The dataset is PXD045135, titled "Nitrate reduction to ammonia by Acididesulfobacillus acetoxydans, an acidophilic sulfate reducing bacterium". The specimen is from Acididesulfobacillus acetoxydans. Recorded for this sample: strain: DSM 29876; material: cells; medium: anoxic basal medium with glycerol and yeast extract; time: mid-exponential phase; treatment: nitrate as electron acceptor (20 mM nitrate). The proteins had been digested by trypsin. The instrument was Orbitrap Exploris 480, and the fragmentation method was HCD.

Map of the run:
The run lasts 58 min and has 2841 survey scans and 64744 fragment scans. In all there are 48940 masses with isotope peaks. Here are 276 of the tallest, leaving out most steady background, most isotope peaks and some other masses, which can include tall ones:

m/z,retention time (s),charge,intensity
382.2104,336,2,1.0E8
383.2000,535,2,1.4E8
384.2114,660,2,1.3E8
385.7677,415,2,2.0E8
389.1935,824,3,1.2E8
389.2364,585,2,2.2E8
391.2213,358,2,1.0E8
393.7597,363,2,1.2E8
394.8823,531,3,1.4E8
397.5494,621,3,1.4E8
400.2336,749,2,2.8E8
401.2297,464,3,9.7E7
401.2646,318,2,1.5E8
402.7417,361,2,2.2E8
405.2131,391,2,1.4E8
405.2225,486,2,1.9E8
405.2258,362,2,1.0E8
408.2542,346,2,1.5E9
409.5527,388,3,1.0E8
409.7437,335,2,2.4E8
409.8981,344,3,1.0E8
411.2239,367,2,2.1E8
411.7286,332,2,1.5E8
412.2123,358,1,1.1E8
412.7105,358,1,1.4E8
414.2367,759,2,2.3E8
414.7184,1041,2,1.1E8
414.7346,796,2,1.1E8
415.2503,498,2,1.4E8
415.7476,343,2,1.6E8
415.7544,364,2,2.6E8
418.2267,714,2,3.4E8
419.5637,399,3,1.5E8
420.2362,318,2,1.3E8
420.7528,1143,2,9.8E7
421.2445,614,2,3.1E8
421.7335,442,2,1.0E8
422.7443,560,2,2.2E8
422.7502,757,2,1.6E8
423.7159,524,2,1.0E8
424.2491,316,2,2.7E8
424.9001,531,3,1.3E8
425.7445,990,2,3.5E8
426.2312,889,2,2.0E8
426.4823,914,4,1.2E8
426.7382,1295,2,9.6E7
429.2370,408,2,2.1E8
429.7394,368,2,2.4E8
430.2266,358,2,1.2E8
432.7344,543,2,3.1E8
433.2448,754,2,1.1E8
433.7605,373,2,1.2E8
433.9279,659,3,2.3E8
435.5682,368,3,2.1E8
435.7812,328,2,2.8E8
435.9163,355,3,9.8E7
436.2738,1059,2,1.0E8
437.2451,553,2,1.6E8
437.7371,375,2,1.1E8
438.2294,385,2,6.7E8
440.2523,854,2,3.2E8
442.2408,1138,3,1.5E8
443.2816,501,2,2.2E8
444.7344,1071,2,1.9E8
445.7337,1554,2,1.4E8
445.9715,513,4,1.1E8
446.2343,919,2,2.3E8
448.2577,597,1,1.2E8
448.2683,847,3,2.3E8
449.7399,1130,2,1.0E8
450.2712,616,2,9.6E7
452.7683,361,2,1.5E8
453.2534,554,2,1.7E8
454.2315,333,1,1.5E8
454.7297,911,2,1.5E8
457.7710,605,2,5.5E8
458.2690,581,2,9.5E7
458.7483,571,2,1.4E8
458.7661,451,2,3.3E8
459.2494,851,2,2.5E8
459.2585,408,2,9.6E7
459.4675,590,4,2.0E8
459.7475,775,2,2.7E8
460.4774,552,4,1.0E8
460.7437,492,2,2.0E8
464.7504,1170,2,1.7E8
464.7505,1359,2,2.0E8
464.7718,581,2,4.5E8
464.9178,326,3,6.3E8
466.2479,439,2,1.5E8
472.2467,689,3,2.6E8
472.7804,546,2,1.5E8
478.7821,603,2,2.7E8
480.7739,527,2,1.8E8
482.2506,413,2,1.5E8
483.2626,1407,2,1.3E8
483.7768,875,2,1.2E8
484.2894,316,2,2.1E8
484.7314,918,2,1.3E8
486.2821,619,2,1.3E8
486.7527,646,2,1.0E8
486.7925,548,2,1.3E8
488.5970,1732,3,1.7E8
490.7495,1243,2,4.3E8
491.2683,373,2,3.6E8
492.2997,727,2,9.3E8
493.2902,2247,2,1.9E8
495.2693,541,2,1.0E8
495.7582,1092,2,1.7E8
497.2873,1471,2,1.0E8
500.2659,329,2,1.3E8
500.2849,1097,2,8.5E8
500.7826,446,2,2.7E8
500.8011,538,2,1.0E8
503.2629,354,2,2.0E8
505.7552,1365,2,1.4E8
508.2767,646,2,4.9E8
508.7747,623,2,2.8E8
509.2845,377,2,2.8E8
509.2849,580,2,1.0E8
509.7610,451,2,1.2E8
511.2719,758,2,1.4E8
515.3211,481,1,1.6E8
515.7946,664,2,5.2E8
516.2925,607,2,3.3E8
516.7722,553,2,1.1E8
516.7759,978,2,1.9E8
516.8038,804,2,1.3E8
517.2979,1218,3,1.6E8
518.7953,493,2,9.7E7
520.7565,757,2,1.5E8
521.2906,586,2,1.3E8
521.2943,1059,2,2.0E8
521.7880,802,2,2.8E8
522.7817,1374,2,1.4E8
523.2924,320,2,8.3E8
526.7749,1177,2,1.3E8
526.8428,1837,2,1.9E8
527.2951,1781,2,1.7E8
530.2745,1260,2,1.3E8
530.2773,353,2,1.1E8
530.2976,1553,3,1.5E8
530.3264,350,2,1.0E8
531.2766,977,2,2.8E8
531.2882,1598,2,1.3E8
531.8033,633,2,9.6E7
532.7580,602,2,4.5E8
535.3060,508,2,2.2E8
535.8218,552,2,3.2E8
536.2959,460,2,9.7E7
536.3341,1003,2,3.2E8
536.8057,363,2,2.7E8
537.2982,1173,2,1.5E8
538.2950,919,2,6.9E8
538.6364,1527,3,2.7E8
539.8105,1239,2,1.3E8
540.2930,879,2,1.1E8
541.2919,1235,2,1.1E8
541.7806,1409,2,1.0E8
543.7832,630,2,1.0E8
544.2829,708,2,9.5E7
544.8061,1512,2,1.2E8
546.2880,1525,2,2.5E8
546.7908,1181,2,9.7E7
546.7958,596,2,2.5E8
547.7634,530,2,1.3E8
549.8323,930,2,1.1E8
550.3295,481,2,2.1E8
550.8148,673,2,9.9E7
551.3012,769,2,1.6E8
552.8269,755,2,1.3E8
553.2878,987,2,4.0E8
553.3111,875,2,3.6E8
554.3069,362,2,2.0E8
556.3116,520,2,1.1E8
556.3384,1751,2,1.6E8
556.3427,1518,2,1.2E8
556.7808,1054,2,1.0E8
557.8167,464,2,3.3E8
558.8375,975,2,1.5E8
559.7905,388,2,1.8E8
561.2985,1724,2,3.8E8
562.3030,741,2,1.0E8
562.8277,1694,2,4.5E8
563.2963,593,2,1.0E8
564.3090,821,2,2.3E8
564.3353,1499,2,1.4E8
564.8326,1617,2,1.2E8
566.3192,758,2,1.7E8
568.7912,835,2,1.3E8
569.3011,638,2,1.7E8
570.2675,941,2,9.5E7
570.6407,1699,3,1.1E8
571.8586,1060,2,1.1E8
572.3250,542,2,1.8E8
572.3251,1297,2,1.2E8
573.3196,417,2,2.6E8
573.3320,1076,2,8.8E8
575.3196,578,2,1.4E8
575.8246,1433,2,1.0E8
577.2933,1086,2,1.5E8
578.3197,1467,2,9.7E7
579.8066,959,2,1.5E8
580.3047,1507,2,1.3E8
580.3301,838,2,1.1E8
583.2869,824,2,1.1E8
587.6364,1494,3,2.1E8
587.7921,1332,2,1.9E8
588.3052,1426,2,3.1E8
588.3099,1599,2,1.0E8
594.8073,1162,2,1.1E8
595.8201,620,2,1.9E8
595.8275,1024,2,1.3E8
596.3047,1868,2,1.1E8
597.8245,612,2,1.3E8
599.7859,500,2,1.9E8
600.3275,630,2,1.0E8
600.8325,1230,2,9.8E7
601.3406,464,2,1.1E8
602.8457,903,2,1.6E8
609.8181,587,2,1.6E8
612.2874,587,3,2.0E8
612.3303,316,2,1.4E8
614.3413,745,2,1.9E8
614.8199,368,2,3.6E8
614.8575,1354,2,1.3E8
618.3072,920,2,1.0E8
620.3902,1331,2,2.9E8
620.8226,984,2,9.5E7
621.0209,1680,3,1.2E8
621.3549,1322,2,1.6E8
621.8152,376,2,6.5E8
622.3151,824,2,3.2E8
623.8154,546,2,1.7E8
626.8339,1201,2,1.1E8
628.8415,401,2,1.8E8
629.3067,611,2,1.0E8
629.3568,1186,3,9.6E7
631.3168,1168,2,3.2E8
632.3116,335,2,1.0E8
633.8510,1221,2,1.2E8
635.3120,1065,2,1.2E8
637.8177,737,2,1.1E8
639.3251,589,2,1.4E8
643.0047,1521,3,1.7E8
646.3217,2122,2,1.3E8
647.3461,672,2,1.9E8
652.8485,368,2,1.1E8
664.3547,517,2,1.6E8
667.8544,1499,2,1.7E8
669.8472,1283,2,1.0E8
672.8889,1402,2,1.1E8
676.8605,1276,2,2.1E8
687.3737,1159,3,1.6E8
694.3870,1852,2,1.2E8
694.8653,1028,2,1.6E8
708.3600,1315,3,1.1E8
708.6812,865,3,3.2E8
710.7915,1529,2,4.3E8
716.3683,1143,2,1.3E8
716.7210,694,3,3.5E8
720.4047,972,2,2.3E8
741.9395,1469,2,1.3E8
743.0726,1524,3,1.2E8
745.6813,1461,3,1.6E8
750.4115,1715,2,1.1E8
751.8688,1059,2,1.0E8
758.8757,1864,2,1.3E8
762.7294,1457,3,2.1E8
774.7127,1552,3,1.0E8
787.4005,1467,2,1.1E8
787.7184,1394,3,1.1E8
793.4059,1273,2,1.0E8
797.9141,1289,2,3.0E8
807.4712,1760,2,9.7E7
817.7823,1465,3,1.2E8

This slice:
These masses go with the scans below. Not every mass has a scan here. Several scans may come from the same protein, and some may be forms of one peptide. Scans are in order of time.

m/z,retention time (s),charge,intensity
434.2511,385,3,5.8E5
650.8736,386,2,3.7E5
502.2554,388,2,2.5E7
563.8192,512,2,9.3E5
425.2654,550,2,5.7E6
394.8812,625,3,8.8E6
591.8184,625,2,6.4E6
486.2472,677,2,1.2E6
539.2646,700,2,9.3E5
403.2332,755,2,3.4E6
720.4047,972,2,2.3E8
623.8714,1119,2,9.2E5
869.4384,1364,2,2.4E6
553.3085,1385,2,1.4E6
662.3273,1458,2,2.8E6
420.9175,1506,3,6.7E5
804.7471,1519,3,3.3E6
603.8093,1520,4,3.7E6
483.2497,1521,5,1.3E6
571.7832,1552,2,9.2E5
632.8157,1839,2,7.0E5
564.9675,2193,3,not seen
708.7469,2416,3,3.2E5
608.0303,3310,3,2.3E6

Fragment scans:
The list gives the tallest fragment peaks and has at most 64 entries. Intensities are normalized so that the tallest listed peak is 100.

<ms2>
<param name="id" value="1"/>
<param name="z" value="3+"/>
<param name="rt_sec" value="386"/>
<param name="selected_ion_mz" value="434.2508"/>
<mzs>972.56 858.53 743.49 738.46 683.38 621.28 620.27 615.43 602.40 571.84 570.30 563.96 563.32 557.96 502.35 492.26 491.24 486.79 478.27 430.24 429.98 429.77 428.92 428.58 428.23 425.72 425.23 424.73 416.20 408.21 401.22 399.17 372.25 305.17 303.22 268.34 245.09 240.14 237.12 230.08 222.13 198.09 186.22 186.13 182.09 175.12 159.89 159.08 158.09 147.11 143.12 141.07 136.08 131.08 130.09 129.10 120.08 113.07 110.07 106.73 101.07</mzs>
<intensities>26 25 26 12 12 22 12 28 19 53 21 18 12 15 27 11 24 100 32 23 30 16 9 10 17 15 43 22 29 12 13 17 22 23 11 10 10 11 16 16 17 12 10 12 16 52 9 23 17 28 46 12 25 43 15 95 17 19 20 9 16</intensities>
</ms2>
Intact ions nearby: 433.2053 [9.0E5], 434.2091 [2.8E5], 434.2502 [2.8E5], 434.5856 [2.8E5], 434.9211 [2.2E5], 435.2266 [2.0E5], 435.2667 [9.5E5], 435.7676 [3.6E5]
Sequences that fit:
1. GTGINDGALAKKR, probability 0.99
Fragment ions: 131.08 is a2, 141.07 is b2-H2O, 158.09 is y1-NH3, 159.08 is b2, 175.12 is y1, 198.09 is b3-H2O, 303.22 is y2, 372.25 is y7++, 428.58 is precursor-NH3+++, 429.77 is y8++, 478.27 is y9-NH3++, 486.79 is y9++, 502.35 is y4, 563.32 is y11-NH3++, 571.84 is y11++, 615.43 is y5, 743.49 is y7, 858.53 is y8, 972.56 is y9

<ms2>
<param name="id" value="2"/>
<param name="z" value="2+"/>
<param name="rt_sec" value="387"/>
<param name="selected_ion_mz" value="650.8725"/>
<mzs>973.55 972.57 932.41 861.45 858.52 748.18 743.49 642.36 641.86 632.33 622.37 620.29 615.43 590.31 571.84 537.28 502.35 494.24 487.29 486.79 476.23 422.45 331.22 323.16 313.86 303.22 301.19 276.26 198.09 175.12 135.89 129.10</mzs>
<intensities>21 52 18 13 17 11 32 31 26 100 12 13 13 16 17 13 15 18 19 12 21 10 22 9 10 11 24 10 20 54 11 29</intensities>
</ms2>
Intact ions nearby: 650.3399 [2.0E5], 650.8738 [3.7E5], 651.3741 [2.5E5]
The same neutral mass as scan 1, in a different charge state and at about the same time. Recurring here: that scan's y2, y4, y5, y7, y8, y9, y9++ and y11++.
Sequences that fit:
1. GTGINDGALAKKR, probability 0.99
Fragment ions: 175.12 is y1, 198.09 is b3-H2O, 303.22 is y2, 486.79 is y9++, 502.35 is y4, 571.84 is y11++, 615.43 is y5, 622.37 is y12++, 641.86 is precursor-H2O++, 642.36 is precursor-NH3++, 743.49 is y7, 858.52 is y8, 972.57 is y9

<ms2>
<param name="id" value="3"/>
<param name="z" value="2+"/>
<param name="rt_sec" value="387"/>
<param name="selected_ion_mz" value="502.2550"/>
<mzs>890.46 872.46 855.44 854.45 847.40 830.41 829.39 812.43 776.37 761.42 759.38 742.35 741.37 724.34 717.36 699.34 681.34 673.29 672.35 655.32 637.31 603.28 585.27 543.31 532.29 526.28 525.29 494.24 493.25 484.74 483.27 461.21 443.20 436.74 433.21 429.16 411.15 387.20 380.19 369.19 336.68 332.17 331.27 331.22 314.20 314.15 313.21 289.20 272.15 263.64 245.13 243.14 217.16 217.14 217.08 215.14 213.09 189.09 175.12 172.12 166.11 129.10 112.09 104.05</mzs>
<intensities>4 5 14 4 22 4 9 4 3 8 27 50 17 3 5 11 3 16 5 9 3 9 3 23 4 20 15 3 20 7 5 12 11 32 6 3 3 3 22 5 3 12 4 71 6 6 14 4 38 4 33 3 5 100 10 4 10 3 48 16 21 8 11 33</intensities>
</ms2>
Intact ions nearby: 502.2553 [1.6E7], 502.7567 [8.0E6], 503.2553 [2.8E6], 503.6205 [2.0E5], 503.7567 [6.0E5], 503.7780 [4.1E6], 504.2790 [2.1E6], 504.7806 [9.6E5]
Sequences that fit:
1. MLSEPDRR, probability 0.99
Fragment ions: 104.05 is M immonium, 112.09 is R-NH3 immonium, 175.12 is y1, 189.09 is internal-SE-CO, 213.09 is internal-PD, 217.08 is internal-SE, 217.14 is a2, 245.13 is b2, 263.64 is y4-NH3++, 272.15 is y4++, 313.21 is y2-H2O, 314.15 is b3-H2O, 314.20 is y2-NH3, 331.22 is y2, 332.17 is b3, 336.68 is y5++, 369.19 is internal-PDR, 380.19 is y6++, 429.16 is internal-SEPD, 433.21 is a4, 436.74 is y7++, 443.20 is b4-H2O, 461.21 is b4, 493.25 is precursor-H2O++, 525.29 is y4-H2O, 526.28 is y4-NH3, 543.31 is y4, 655.32 is y5-NH3, 672.35 is y5, 673.29 is b6, 741.37 is y6-H2O, 742.35 is y6-NH3, 759.38 is y6, 829.39 is b7, 854.45 is y7-H2O, 855.44 is y7-NH3, 872.46 is y7

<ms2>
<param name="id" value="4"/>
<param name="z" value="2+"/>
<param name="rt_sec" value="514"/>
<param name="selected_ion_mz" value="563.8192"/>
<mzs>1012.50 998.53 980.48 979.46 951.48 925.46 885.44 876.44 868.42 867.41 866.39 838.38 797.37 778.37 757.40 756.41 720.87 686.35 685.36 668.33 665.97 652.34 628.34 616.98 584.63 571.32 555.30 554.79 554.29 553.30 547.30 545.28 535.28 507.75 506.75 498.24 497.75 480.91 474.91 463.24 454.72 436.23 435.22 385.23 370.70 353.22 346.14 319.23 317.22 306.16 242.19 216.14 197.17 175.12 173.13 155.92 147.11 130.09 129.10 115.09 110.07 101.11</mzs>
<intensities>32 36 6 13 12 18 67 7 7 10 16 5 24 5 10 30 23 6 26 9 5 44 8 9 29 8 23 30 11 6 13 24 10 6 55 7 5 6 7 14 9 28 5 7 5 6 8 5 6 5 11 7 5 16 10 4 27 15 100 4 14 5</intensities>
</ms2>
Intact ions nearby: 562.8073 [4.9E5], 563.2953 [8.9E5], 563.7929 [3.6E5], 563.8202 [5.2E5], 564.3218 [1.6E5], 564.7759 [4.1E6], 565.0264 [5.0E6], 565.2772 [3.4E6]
Sequences that fit:
1. KLEAGGPGIER, probability 0.99
Fragment ions: 101.11 is a1, 175.12 is y1, 242.19 is b2, 306.16 is y6-NH3++, 353.22 is b3-H2O, 554.29 is y5-NH3, 555.30 is precursor-NH3++, 571.32 is y5, 628.34 is y6, 668.33 is y7-NH3, 685.36 is y7, 756.41 is y8, 868.42 is y9-NH3, 885.44 is y9, 998.53 is y10

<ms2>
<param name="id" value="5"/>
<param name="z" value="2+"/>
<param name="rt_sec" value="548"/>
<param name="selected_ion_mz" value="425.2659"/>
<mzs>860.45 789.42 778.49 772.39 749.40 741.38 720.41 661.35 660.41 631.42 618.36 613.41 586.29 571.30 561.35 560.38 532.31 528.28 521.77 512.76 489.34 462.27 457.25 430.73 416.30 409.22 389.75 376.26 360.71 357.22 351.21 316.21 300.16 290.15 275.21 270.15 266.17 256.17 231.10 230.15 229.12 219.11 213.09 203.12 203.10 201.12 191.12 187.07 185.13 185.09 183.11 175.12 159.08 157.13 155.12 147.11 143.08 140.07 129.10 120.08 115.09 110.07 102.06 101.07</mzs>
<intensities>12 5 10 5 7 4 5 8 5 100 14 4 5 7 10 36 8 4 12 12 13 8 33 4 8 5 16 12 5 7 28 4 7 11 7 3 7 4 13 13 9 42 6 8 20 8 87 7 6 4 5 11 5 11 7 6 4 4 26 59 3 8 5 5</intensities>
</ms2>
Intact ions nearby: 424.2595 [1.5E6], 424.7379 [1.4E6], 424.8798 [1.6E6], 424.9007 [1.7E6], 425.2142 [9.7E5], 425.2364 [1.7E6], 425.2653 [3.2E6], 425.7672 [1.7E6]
Sequences that fit:
1. AFAALTKK, probability 0.99
Fragment ions: 115.09 is internal-AA-CO, 120.08 is F immonium, 129.10 is y1-H2O, 143.08 is internal-AA, 147.11 is y1, 157.13 is internal-AL-CO, 185.13 is internal-AL, 191.12 is a2, 219.11 is b2, 230.15 is internal-TK, 256.17 is internal-AAL, 275.21 is y2, 290.15 is b3, 316.21 is y6++, 357.22 is internal-AALT, 376.26 is y3, 389.75 is y7++, 489.34 is y4, 560.38 is y5, 613.41 is y6-H2O, 631.42 is y6, 778.49 is y7
Likely co-fragmented peptide: LDALAQEGAKEK, charge 3, m/z 424.90; its peaks: 229.12 is b2, 300.16 is b3, 532.31 is y5, 661.35 is y6, 789.42 is y7, 860.45 is y8

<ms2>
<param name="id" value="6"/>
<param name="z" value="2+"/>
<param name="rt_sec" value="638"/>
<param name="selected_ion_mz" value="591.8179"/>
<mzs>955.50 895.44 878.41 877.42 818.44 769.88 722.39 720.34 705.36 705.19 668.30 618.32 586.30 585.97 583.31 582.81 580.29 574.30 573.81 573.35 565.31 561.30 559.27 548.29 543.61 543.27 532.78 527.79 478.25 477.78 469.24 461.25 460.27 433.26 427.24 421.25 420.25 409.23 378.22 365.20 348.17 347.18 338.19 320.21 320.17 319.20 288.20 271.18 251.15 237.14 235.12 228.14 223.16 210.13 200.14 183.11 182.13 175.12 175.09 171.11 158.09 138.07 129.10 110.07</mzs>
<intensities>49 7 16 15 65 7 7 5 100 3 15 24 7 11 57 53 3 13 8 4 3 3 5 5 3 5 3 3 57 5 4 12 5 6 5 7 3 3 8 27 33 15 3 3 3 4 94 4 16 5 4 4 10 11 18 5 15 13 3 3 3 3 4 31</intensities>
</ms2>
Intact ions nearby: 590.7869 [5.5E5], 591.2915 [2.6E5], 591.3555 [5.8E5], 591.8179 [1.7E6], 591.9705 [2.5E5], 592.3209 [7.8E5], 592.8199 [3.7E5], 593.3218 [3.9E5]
Sequences that fit:
1. QVHLSGGTDLR, probability 0.99
Fragment ions: 110.07 is H immonium, 158.09 is y1-NH3, 175.12 is y1, 200.14 is a2, 210.13 is b2-H2O, 223.16 is internal-HL-CO, 228.14 is b2, 237.14 is internal-VH, 251.15 is internal-HL, 271.18 is y2-NH3, 288.20 is y2, 338.19 is internal-HLS, 347.18 is b3-H2O, 348.17 is b3-NH3, 365.20 is b3, 460.27 is b4-H2O, 461.25 is b4-NH3, 469.24 is y9-H2O++, 478.25 is y9++, 527.79 is y10++, 548.29 is b5-NH3, 561.30 is y5, 565.31 is b5, 582.81 is precursor-H2O++, 583.31 is precursor-NH3++, 618.32 is y6, 705.36 is y7, 818.44 is y8, 877.42 is b9-H2O, 878.41 is b9-NH3, 895.44 is b9, 955.50 is y9

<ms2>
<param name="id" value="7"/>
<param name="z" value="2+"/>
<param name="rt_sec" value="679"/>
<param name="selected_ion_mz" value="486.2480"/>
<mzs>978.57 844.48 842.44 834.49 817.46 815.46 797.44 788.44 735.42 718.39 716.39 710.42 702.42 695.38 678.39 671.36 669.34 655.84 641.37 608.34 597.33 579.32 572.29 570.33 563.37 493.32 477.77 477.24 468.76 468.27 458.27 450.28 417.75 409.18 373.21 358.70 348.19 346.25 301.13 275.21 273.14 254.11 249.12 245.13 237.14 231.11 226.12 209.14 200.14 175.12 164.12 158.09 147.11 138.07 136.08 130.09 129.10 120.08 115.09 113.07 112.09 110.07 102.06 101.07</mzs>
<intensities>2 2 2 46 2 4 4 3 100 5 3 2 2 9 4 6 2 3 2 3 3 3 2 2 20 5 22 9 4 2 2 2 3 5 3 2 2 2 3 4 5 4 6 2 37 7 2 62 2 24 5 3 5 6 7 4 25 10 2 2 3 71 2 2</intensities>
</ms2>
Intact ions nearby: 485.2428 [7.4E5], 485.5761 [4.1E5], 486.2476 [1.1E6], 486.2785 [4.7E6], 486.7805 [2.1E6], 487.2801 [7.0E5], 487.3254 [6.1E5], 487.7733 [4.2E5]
Sequences that fit:
1. EFSDFAKK, probability 0.90
Fragment ions: 102.06 is a1, 120.08 is F immonium, 129.10 is y1-H2O, 130.09 is y1-NH3, 147.11 is y1, 249.12 is a2, 275.21 is y2, 346.25 is y3, 348.19 is y6++, 477.24 is precursor-H2O++, 493.32 is y4, 608.34 is y5, 695.38 is y6, 842.44 is y7
Likely co-fragmented peptide: HVGDIFKR, charge 2, m/z 486.28; its peaks: 175.12 is y1, 237.14 is b2, 409.18 is b4, 450.28 is y3, 563.37 is y4, 669.34 is b6, 678.39 is y5, 735.42 is y6, 834.49 is y7

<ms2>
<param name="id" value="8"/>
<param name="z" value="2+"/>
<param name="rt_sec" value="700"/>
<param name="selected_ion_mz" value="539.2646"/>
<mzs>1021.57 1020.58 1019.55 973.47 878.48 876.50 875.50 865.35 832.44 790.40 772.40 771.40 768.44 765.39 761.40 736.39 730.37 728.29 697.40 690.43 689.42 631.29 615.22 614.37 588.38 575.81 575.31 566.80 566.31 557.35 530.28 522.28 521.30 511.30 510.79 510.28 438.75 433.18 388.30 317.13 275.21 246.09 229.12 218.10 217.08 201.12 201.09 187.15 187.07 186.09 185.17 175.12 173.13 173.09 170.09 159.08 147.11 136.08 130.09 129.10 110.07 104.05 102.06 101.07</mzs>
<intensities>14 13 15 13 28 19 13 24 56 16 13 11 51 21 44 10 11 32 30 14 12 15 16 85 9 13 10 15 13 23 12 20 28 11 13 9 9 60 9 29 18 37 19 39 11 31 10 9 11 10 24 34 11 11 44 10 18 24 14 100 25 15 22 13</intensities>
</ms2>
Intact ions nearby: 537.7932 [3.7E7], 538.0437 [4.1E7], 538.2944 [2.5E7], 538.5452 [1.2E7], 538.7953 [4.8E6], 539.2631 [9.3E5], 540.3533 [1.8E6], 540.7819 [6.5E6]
Sequences that fit:
1. NMAM[+15.9949]GPALTR, probability 0.90
Fragment ions: 104.05 is M immonium, 175.12 is y1, 218.10 is a2, 246.09 is b2, 317.13 is b3, 614.37 is y6, 697.40 is y7-CH4SO, 761.40 is y7, 768.44 is y8-CH4SO, 832.44 is y8

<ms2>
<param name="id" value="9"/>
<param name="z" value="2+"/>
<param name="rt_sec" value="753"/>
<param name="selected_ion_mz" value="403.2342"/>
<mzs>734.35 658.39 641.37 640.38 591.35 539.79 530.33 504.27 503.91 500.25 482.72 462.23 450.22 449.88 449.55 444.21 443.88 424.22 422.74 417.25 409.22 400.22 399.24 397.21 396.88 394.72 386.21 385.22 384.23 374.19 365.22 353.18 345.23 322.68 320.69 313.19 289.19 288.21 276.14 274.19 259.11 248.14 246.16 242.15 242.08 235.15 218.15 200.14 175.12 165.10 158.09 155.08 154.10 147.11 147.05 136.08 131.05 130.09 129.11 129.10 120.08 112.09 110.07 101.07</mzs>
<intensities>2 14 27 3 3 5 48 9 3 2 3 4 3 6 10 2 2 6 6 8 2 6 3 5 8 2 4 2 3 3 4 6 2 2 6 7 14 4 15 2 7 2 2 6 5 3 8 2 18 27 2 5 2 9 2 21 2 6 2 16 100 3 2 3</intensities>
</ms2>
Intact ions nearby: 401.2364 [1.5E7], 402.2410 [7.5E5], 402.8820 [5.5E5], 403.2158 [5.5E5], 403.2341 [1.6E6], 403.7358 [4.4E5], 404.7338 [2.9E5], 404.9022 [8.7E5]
Sequences that fit:
1. FQLQAAK, probability 0.99
Fragment ions: 101.07 is Q immonium, 120.08 is F immonium, 129.10 is y1-H2O, 130.09 is y1-NH3, 147.11 is y1, 200.14 is y2-H2O, 218.15 is y2, 242.15 is internal-QL, 248.14 is a2, 259.11 is b2-NH3, 276.14 is b2, 289.19 is y3, 313.19 is internal-LQA, 384.23 is internal-LQAA, 394.72 is precursor-NH3++, 399.24 is y4-H2O, 400.22 is y4-NH3, 417.25 is y4, 500.25 is b4-NH3, 530.33 is y5, 641.37 is y6-NH3, 658.39 is y6

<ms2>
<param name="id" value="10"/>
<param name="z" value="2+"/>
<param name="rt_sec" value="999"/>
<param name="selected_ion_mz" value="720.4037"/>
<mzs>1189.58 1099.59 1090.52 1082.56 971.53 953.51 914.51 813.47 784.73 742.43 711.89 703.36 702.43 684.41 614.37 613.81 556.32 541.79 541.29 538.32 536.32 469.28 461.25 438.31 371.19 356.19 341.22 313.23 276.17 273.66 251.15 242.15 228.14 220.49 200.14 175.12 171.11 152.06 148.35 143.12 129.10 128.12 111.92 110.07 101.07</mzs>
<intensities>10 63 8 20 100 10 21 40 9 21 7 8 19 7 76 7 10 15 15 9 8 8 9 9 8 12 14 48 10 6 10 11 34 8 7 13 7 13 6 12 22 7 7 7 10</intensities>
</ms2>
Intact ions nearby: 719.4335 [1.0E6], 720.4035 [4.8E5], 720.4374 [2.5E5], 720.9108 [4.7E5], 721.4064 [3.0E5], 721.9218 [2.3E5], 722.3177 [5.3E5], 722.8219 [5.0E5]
Sequences that fit:
1. LGGIQGTAQPQITR, probability 0.99
Fragment ions: 101.07 is Q immonium, 143.12 is a2, 171.11 is b2, 175.12 is y1, 200.14 is a3, 228.14 is b3, 242.15 is internal-IQ, 276.17 is y2, 313.23 is a4, 341.22 is b4, 356.19 is internal-GGIQ, 469.28 is b5, 541.29 is y10-H2O++, 541.79 is y10-NH3++, 614.37 is y5, 711.89 is precursor-NH3++, 742.43 is y6, 813.47 is y7, 914.51 is y8, 953.51 is y9-H2O, 971.53 is y9, 1082.56 is y10-NH3, 1099.59 is y10

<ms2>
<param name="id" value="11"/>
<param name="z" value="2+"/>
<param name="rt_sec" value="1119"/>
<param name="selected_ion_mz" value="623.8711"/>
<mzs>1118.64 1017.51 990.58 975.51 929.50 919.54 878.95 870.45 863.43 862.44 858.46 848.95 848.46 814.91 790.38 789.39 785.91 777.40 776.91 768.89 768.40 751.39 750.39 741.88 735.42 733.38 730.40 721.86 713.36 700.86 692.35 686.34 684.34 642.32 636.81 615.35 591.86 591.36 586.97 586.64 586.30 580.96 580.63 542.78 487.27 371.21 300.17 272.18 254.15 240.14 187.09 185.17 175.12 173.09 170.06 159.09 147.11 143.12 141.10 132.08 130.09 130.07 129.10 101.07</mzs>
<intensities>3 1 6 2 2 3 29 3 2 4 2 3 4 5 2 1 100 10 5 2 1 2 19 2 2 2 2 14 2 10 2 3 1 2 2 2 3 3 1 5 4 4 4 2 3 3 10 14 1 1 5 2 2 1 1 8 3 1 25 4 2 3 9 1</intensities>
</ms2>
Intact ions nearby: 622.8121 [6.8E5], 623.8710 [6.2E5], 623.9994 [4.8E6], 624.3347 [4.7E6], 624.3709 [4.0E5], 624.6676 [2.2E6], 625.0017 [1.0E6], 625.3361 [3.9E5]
Sequences that fit:
1. KQAALYNALVR, probability 0.90
Fragment ions: 101.07 is Q immonium, 175.12 is y1, 240.14 is b2-NH3, 615.35 is precursor-NH3++, 735.42 is y6, 919.54 is y8, 990.58 is y9, 1118.64 is y10
Likely co-fragmented peptide: LWAVGREEAQSRPGWK, charge 3, m/z 624.00; its peaks: 147.11 is y1, 300.17 is b2, 371.21 is b3, 487.27 is y4, 730.40 is y6, 858.46 is y7, 929.50 is y8

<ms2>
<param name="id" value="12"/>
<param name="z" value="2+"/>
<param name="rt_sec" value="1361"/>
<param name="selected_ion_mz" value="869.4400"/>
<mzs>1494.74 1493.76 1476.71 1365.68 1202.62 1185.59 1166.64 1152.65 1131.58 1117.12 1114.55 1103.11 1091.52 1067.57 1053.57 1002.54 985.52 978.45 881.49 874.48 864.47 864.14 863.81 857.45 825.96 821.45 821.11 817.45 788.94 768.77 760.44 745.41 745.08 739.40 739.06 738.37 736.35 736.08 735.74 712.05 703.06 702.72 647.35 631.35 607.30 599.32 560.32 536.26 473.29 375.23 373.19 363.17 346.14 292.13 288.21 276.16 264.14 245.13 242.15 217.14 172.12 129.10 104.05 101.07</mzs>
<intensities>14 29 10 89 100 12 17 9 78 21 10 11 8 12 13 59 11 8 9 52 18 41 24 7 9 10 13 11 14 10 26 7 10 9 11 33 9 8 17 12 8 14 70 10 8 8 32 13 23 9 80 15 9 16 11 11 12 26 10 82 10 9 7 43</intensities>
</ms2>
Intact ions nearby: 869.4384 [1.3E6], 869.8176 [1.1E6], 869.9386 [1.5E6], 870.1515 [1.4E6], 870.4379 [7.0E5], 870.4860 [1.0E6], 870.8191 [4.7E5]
Sequences that fit:
1. MIQYAEQNLSSGQRI, probability 0.99
Fragment ions: 101.07 is Q immonium, 104.05 is M immonium, 217.14 is a2, 242.15 is internal-IQ, 245.13 is b2, 264.14 is internal-QY-CO, 288.21 is y2, 292.13 is internal-QY, 363.17 is internal-QYA, 373.19 is b3, 473.29 is y4, 536.26 is b4, 560.32 is y5, 607.30 is b5, 647.35 is y6, 736.35 is b6, 738.37 is y13-H2O++, 760.44 is y7, 857.45 is y8-NH3, 874.48 is y8, 978.45 is b8, 985.52 is y9-NH3, 1002.54 is y9, 1091.52 is b9, 1114.55 is y10-NH3, 1131.58 is y10, 1185.59 is y11-NH3, 1202.62 is y11, 1365.68 is y12, 1476.71 is y13-NH3, 1493.76 is y13

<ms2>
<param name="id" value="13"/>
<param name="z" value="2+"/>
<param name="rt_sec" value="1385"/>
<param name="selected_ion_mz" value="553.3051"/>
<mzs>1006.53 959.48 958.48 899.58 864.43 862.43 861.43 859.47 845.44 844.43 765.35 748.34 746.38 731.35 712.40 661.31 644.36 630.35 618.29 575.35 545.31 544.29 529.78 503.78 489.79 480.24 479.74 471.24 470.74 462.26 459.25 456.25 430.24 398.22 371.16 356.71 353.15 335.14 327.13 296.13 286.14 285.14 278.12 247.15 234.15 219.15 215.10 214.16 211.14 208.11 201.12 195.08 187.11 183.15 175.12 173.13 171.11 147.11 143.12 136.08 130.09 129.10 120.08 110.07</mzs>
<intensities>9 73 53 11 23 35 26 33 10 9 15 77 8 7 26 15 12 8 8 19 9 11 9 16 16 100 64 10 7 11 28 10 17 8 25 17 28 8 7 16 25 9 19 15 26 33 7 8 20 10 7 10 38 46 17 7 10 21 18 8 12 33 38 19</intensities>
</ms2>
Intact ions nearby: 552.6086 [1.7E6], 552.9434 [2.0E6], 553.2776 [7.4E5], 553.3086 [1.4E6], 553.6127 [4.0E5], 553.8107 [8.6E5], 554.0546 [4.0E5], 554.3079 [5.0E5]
Sequences that fit:
1. VFFHLVESK, probability 0.90
Fragment ions: 110.07 is H immonium, 120.08 is F immonium, 129.10 is y1-H2O, 130.09 is y1-NH3, 147.11 is y1, 219.15 is a2, 234.15 is y2, 247.15 is b2, 356.71 is y6++, 398.22 is internal-FHL, 430.24 is y7++, 462.26 is y4, 503.78 is y8++, 575.35 is y5, 644.36 is b5, 712.40 is y6, 859.47 is y7, 1006.53 is y8

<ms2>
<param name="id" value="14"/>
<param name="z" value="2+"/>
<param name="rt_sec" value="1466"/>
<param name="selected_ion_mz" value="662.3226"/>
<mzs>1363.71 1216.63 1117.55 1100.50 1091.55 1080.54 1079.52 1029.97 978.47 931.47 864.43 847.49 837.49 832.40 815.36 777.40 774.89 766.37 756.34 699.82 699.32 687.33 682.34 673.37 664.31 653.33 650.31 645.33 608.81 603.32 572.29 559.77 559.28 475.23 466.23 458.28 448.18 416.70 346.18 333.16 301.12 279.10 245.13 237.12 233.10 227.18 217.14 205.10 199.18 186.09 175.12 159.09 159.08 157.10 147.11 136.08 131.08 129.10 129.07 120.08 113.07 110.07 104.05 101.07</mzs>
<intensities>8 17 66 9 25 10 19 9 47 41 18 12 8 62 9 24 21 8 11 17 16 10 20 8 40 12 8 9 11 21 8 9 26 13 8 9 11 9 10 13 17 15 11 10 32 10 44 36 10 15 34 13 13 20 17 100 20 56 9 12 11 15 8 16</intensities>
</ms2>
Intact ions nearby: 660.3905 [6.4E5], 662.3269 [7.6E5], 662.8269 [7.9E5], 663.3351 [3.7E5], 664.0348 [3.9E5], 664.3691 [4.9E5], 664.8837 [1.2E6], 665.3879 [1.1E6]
Sequences that fit:
1. TMLNSISMEAAR, probability 0.90
Fragment ions: 104.05 is M immonium, 175.12 is y1, 205.10 is a2, 233.10 is b2, 346.18 is b3, 664.31 is y6, 777.40 is y7, 864.43 is y8, 978.47 is y9, 1091.55 is y10

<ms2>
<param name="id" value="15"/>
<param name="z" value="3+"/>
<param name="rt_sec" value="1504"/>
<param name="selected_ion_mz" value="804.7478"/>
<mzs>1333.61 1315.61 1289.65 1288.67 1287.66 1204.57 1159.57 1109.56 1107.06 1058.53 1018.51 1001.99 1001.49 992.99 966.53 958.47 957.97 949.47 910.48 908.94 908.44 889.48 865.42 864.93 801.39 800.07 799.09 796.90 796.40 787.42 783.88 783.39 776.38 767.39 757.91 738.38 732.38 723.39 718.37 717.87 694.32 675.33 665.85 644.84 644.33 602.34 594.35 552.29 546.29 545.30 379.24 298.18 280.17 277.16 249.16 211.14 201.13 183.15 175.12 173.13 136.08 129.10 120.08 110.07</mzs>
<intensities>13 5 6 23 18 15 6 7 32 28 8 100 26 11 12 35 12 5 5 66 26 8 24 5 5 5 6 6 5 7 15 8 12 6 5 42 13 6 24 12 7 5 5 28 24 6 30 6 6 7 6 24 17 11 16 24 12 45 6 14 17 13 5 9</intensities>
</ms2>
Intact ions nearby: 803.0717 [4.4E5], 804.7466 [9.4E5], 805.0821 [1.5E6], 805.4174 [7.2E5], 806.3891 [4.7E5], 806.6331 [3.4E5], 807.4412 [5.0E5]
Sequences that fit:
1. LSPLSVSYMFPSHGSVEPGHRK, probability 0.99
Fragment ions: 110.07 is H immonium, 120.08 is F immonium, 129.10 is y1-H2O, 136.08 is Y immonium, 173.13 is a2, 201.13 is b2, 280.17 is b3-H2O, 298.18 is b3, 552.29 is y10++, 594.35 is y5, 644.33 is y12++, 644.84 is y12++ M+1, 717.87 is y13++, 723.39 is y6, 783.39 is y14++, 864.93 is y15++, 908.44 is y16++, 949.47 is b18-H2O++, 957.97 is y17++, 958.47 is b18++, 966.53 is y9, 992.99 is y18-NH3++, 1001.49 is y18++, 1287.66 is y12, 1288.67 is y12 M+1
Likely co-fragmented peptide: YLEGEELTEEEIR, charge 2, m/z 805.39; its peaks: 175.12 is y1, 277.16 is b2, 546.29 is y4, 675.33 is y5, 776.38 is y6, 1018.51 is y8, 1204.57 is y10, 1333.61 is y11

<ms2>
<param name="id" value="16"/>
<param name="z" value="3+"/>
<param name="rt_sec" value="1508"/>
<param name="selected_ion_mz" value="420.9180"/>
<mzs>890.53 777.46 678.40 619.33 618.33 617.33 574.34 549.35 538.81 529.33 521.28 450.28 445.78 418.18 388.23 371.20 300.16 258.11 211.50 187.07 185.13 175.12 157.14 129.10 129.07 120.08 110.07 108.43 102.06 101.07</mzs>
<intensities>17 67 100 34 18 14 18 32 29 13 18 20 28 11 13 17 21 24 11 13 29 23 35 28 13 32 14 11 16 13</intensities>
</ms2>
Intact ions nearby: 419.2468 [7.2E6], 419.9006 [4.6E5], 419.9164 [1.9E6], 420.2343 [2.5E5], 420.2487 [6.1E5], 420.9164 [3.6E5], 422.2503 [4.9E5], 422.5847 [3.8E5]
Sequences that fit:
1. IAGELVEVFKR, probability 0.99
Fragment ions: 101.07 is internal-AG-CO, 102.06 is E immonium, 120.08 is F immonium, 129.07 is internal-AG, 157.14 is a2, 175.12 is y1, 185.13 is b2, 187.07 is internal-GE, 258.11 is internal-AGE, 300.16 is internal-GEL, 371.20 is b4, 445.78 is y7++, 450.28 is y3, 538.81 is y9++, 549.35 is y4, 574.34 is y10++, 678.40 is y5, 777.46 is y6, 890.53 is y7

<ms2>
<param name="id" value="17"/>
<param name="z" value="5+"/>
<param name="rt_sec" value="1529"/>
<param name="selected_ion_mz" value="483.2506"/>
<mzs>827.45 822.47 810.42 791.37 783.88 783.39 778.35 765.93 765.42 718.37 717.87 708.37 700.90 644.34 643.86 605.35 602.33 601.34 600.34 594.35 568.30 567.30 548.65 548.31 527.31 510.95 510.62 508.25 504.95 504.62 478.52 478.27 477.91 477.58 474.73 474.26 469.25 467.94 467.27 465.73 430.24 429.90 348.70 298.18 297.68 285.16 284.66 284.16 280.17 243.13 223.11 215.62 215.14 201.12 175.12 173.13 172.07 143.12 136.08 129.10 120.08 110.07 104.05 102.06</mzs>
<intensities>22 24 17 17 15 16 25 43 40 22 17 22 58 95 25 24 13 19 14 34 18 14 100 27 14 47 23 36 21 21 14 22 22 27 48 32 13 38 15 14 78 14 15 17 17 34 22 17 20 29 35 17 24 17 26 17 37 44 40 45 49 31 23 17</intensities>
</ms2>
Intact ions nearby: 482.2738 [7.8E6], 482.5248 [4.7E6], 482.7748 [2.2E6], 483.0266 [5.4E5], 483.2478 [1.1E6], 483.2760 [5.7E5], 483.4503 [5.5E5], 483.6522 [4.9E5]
The same neutral mass as scan 15, at another charge and at about the same time. Shared peaks include that scan's b2, b3, y5, y12++, y13++ and y14++.
Sequences that fit:
1. LSPLSVSYMFPSHGSVEPGHRK, probability 0.90
Fragment ions: 102.06 is E immonium, 104.05 is M immonium, 110.07 is H immonium, 120.08 is F immonium, 129.10 is y1-H2O, 136.08 is Y immonium, 173.13 is a2, 201.12 is b2, 280.17 is b3-H2O, 297.68 is y5++, 298.18 is b3, 429.90 is y12+++, 594.35 is y5, 644.34 is y12++, 717.87 is y13++, 718.37 is y13++ M+1, 783.39 is y14++, 822.47 is y7

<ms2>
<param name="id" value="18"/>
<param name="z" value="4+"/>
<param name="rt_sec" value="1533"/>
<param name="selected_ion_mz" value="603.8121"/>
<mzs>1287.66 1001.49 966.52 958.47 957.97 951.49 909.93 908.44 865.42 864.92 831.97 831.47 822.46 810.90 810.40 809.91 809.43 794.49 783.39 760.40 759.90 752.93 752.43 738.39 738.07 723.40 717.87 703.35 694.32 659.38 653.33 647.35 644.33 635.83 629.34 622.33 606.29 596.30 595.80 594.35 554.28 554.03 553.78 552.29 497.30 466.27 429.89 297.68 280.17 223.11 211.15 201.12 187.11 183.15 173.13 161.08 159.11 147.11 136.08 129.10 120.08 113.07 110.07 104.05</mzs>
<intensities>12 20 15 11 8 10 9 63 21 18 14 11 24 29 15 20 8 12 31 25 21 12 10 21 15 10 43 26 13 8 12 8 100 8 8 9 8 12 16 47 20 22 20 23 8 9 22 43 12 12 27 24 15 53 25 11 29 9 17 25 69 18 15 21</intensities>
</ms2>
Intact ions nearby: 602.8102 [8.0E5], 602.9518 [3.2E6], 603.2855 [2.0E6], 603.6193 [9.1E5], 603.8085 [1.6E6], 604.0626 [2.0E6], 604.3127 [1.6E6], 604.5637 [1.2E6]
The same neutral mass as scan 15, in a different charge state and at about the same time. Recurring here: that scan's y12, y12++, y13++, y14++, y15++, y16++, y17++ and y18++.
Sequences that fit:
1. LSPLSVSYMFPSHGSVEPGHRK, probability 0.99
Fragment ions: 104.05 is M immonium, 110.07 is H immonium, 120.08 is F immonium, 129.10 is y1-H2O, 136.08 is Y immonium, 147.11 is y1, 159.11 is internal-SV-CO, 173.13 is a2, 183.15 is internal-PL-CO, 187.11 is internal-SV, 201.12 is b2, 211.15 is internal-PL, 280.17 is b3-H2O, 297.68 is y5++, 429.89 is y12+++, 497.30 is y4, 552.29 is y10++, 553.78 is y20++++, 554.03 is y20++++ M+1, 554.28 is y20++++ M+2, 594.35 is y5, 595.80 is y11++, 635.83 is y12-NH3++, 644.33 is y12++, 717.87 is y13++, 723.40 is y6, 783.39 is y14++, 822.46 is y7, 864.92 is y15++, 865.42 is y15++ M+1, 908.44 is y16++, 957.97 is y17++, 958.47 is b18++, 966.52 is y9, 1001.49 is y18++, 1287.66 is y12

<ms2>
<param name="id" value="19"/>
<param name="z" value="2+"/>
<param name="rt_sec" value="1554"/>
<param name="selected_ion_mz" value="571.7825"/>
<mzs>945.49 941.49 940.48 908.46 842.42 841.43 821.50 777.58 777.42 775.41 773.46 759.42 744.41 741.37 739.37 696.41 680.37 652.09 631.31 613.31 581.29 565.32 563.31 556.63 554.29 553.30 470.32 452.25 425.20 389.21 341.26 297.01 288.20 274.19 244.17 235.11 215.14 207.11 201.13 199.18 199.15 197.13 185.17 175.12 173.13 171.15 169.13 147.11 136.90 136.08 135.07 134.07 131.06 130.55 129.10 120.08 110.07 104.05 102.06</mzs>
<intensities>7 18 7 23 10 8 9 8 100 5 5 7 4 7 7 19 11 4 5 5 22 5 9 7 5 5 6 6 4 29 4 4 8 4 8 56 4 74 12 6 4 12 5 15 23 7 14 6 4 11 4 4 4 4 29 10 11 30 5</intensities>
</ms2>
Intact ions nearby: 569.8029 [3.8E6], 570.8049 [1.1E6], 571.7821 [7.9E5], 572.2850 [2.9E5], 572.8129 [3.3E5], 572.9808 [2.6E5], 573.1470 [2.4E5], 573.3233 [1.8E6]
Sequences that fit:
1. SFMPVEGTFK, probability 0.99
Fragment ions: 102.06 is E immonium, 104.05 is M immonium, 120.08 is F immonium, 129.10 is y1-H2O, 147.11 is y1, 169.13 is internal-PV-CO, 197.13 is internal-PV, 207.11 is a2, 235.11 is b2, 389.21 is y7++, 452.25 is y4, 581.29 is y5, 631.31 is internal-PVEGTF, 680.37 is y6, 777.42 is y7, 908.46 is y8

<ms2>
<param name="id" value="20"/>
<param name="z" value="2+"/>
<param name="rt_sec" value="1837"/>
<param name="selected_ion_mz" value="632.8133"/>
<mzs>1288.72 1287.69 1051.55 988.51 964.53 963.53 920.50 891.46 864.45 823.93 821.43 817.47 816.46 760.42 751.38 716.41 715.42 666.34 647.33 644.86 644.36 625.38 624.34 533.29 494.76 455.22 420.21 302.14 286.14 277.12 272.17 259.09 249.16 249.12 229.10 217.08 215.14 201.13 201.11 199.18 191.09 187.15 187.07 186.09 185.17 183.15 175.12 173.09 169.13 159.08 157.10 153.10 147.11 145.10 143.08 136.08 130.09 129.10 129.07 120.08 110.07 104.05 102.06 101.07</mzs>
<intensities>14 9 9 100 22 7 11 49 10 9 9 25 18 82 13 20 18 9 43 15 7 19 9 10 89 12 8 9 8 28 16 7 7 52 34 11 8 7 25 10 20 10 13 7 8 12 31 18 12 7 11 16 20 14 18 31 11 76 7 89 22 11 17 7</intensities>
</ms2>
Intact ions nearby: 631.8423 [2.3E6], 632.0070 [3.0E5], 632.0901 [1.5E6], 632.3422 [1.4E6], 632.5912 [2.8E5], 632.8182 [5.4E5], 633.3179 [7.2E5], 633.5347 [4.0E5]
Sequences that fit:
1. FEPMLNLNMR, probability 0.99
Fragment ions: 102.06 is E immonium, 104.05 is M immonium, 120.08 is F immonium, 175.12 is y1, 201.11 is internal-PM-CO, 229.10 is internal-PM, 249.12 is a2, 277.12 is b2, 494.76 is y8++, 533.29 is y4, 647.33 is y5, 760.42 is y6, 891.46 is y7, 988.51 is y8

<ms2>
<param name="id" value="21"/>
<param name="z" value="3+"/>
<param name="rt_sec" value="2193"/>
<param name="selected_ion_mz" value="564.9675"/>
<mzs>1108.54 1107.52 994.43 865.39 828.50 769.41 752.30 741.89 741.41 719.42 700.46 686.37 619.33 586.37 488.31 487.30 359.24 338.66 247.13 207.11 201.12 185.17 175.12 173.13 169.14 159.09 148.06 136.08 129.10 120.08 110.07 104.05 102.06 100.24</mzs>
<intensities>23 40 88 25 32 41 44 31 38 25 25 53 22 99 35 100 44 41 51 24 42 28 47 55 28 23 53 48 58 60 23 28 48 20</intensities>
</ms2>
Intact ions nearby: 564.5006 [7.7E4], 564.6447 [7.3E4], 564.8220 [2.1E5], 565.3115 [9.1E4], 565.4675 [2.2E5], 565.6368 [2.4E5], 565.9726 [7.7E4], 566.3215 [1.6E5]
Sequences that fit:
1. GYDREMLELVQAIR, probability 0.99
Fragment ions: 102.06 is E immonium, 104.05 is M immonium, 136.08 is Y immonium, 175.12 is y1, 359.24 is y3, 487.30 is y4, 586.37 is y5, 752.30 is b6, 828.50 is y7, 865.39 is b7, 994.43 is b8, 1107.52 is b9

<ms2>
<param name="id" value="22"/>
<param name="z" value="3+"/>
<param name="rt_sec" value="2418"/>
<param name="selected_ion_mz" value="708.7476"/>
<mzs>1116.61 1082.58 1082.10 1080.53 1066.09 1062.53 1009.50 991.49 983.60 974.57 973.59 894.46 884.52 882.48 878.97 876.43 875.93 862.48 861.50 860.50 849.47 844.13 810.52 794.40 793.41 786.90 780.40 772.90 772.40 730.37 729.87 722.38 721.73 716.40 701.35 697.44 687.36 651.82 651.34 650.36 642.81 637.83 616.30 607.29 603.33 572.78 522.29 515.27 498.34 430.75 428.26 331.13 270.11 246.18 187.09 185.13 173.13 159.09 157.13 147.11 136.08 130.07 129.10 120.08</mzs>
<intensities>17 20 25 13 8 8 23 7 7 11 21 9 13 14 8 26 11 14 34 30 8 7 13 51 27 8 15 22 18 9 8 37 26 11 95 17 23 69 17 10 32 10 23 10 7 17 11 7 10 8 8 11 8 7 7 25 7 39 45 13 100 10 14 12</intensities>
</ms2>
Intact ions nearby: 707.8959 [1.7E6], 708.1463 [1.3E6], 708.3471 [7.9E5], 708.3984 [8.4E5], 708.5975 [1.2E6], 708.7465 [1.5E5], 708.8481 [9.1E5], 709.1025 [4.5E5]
Sequences that fit:
1. IQPIGQDLYLVDK[+42.0106]TPLLR, probability 0.30
Fragment ions: 136.08 is Y immonium, 498.34 is y4, 862.48 is b15++, 884.52 is y7, 983.60 is y8

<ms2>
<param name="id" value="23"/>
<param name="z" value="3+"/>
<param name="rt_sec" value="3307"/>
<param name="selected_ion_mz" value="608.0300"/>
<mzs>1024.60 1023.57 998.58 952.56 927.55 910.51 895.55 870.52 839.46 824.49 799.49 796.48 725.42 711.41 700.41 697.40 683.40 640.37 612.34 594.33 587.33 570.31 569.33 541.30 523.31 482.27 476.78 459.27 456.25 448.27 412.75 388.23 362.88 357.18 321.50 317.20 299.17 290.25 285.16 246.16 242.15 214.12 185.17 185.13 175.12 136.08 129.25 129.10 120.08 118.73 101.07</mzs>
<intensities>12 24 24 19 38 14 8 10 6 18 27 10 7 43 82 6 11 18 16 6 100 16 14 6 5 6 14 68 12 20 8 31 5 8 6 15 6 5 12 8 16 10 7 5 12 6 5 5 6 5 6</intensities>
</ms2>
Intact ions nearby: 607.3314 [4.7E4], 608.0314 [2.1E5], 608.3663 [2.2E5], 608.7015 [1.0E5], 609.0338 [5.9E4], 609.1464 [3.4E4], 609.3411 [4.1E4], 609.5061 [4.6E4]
Sequences that fit:
1. VGGLEIAAIAGAVLQAAAAR, probability 0.99
Fragment ions: 101.07 is Q immonium, 129.10 is a2, 175.12 is y1, 185.13 is internal-IA, 214.12 is b3, 242.15 is internal-LQ, 246.16 is y2, 299.17 is internal-AGAV, 317.20 is y3, 357.18 is internal-GGLE, 388.23 is y4, 456.25 is b5, 459.27 is y5, 569.33 is b6, 570.31 is y6-NH3, 587.33 is y6, 640.37 is b7, 700.41 is y7, 711.41 is b8, 799.49 is y8, 824.49 is b9, 870.52 is y9, 910.51 is y10-NH3, 927.55 is y10, 952.56 is b11, 998.58 is y11

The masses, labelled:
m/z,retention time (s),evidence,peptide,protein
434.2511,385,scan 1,GTGINDGALAKKR,cobT
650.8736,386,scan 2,GTGINDGALAKKR,cobT
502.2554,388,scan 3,MLSEPDRR,AsnC protein (A0A8S0WGX5)
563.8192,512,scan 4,KLEAGGPGIER,Helicase SWF/SNF-related protein (A0A8S0Y2V0)
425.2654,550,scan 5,AFAALTKK,Helicase SWF/SNF-related protein (A0A8S0Y2V0)
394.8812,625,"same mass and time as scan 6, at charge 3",QVHLSGGTDLR,biotin synthase (A0A8S0XAJ5)
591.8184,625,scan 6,QVHLSGGTDLR,biotin synthase (A0A8S0XAJ5)
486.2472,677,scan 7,EFSDFAKK,Helicase SWF/SNF-related protein (A0A8S0Y2V0)
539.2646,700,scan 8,NMAM[+15.9949]GPALTR,cobT
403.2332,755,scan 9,FQLQAAK,Helicase SWF/SNF-related protein (A0A8S0Y2V0)
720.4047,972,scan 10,LGGIQGTAQPQITR,cobT
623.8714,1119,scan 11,KQAALYNALVR,Helicase SWF/SNF-related protein (A0A8S0Y2V0)
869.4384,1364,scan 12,MIQYAEQNLSSGQRI,"Small, acid-soluble spore proteins, alpha/beta type (A0A8S0X1K5)"
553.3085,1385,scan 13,VFFHLVESK,Helicase SWF/SNF-related protein (A0A8S0Y2V0)
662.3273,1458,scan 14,TMLNSISMEAAR,Pterin binding enzyme (A0A8S0XB51)
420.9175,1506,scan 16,IAGELVEVFKR,Pterin binding enzyme (A0A8S0XB51)
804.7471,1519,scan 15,LSPLSVSYMFPSHGSVEPGHRK,cobT
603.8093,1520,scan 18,LSPLSVSYMFPSHGSVEPGHRK,cobT
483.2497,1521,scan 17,LSPLSVSYMFPSHGSVEPGHRK,cobT
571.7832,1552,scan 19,SFMPVEGTFK,biotin synthase (A0A8S0XAJ5)
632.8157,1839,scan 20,FEPMLNLNMR,cobT
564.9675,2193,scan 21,GYDREMLELVQAIR,biotin synthase (A0A8S0XAJ5)
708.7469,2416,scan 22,IQPIGQDLYLVDK[+42.0106]TPLLR (only a guess),"biotin synthase (A0A8S0XAJ5), if the peptide is right"
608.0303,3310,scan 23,VGGLEIAAIAGAVLQAAAAR,cobT

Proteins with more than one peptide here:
- Scans 1, 2, 8, 10, 15, 17, 18, 20 and 23: 6 peptides of Nicotinate-nucleotide--dimethylbenzimidazole phosphoribosyltransferase (cobT, A0A8S0XBY8). These scans cover residues 57-70, 147-156, 213-225, 249-268, 288-309 and 316-325 of its 362 residues.
- Scans 4, 5, 7, 9, 11 and 13: 6 peptides of Helicase SWF/SNF-related protein (DEACI_1878, A0A8S0Y2V0). These scans cover residues 163-171, 369-375, 607-614, 655-672 and 677-687 of its 892 residues.
- Scans 6, 19 and 21: 3 peptides of biotin synthase (DEACI_0592, A0A8S0XAJ5). These scans cover residues 16-25 and 120-144 of its 359 residues. Scan 22 may belong here too.
- Scans 14 and 16: 2 peptides of Pterin binding enzyme (DEACI_1429, A0A8S0XB51). These scans cover residues 92-103 and 138-148 of its 263 residues.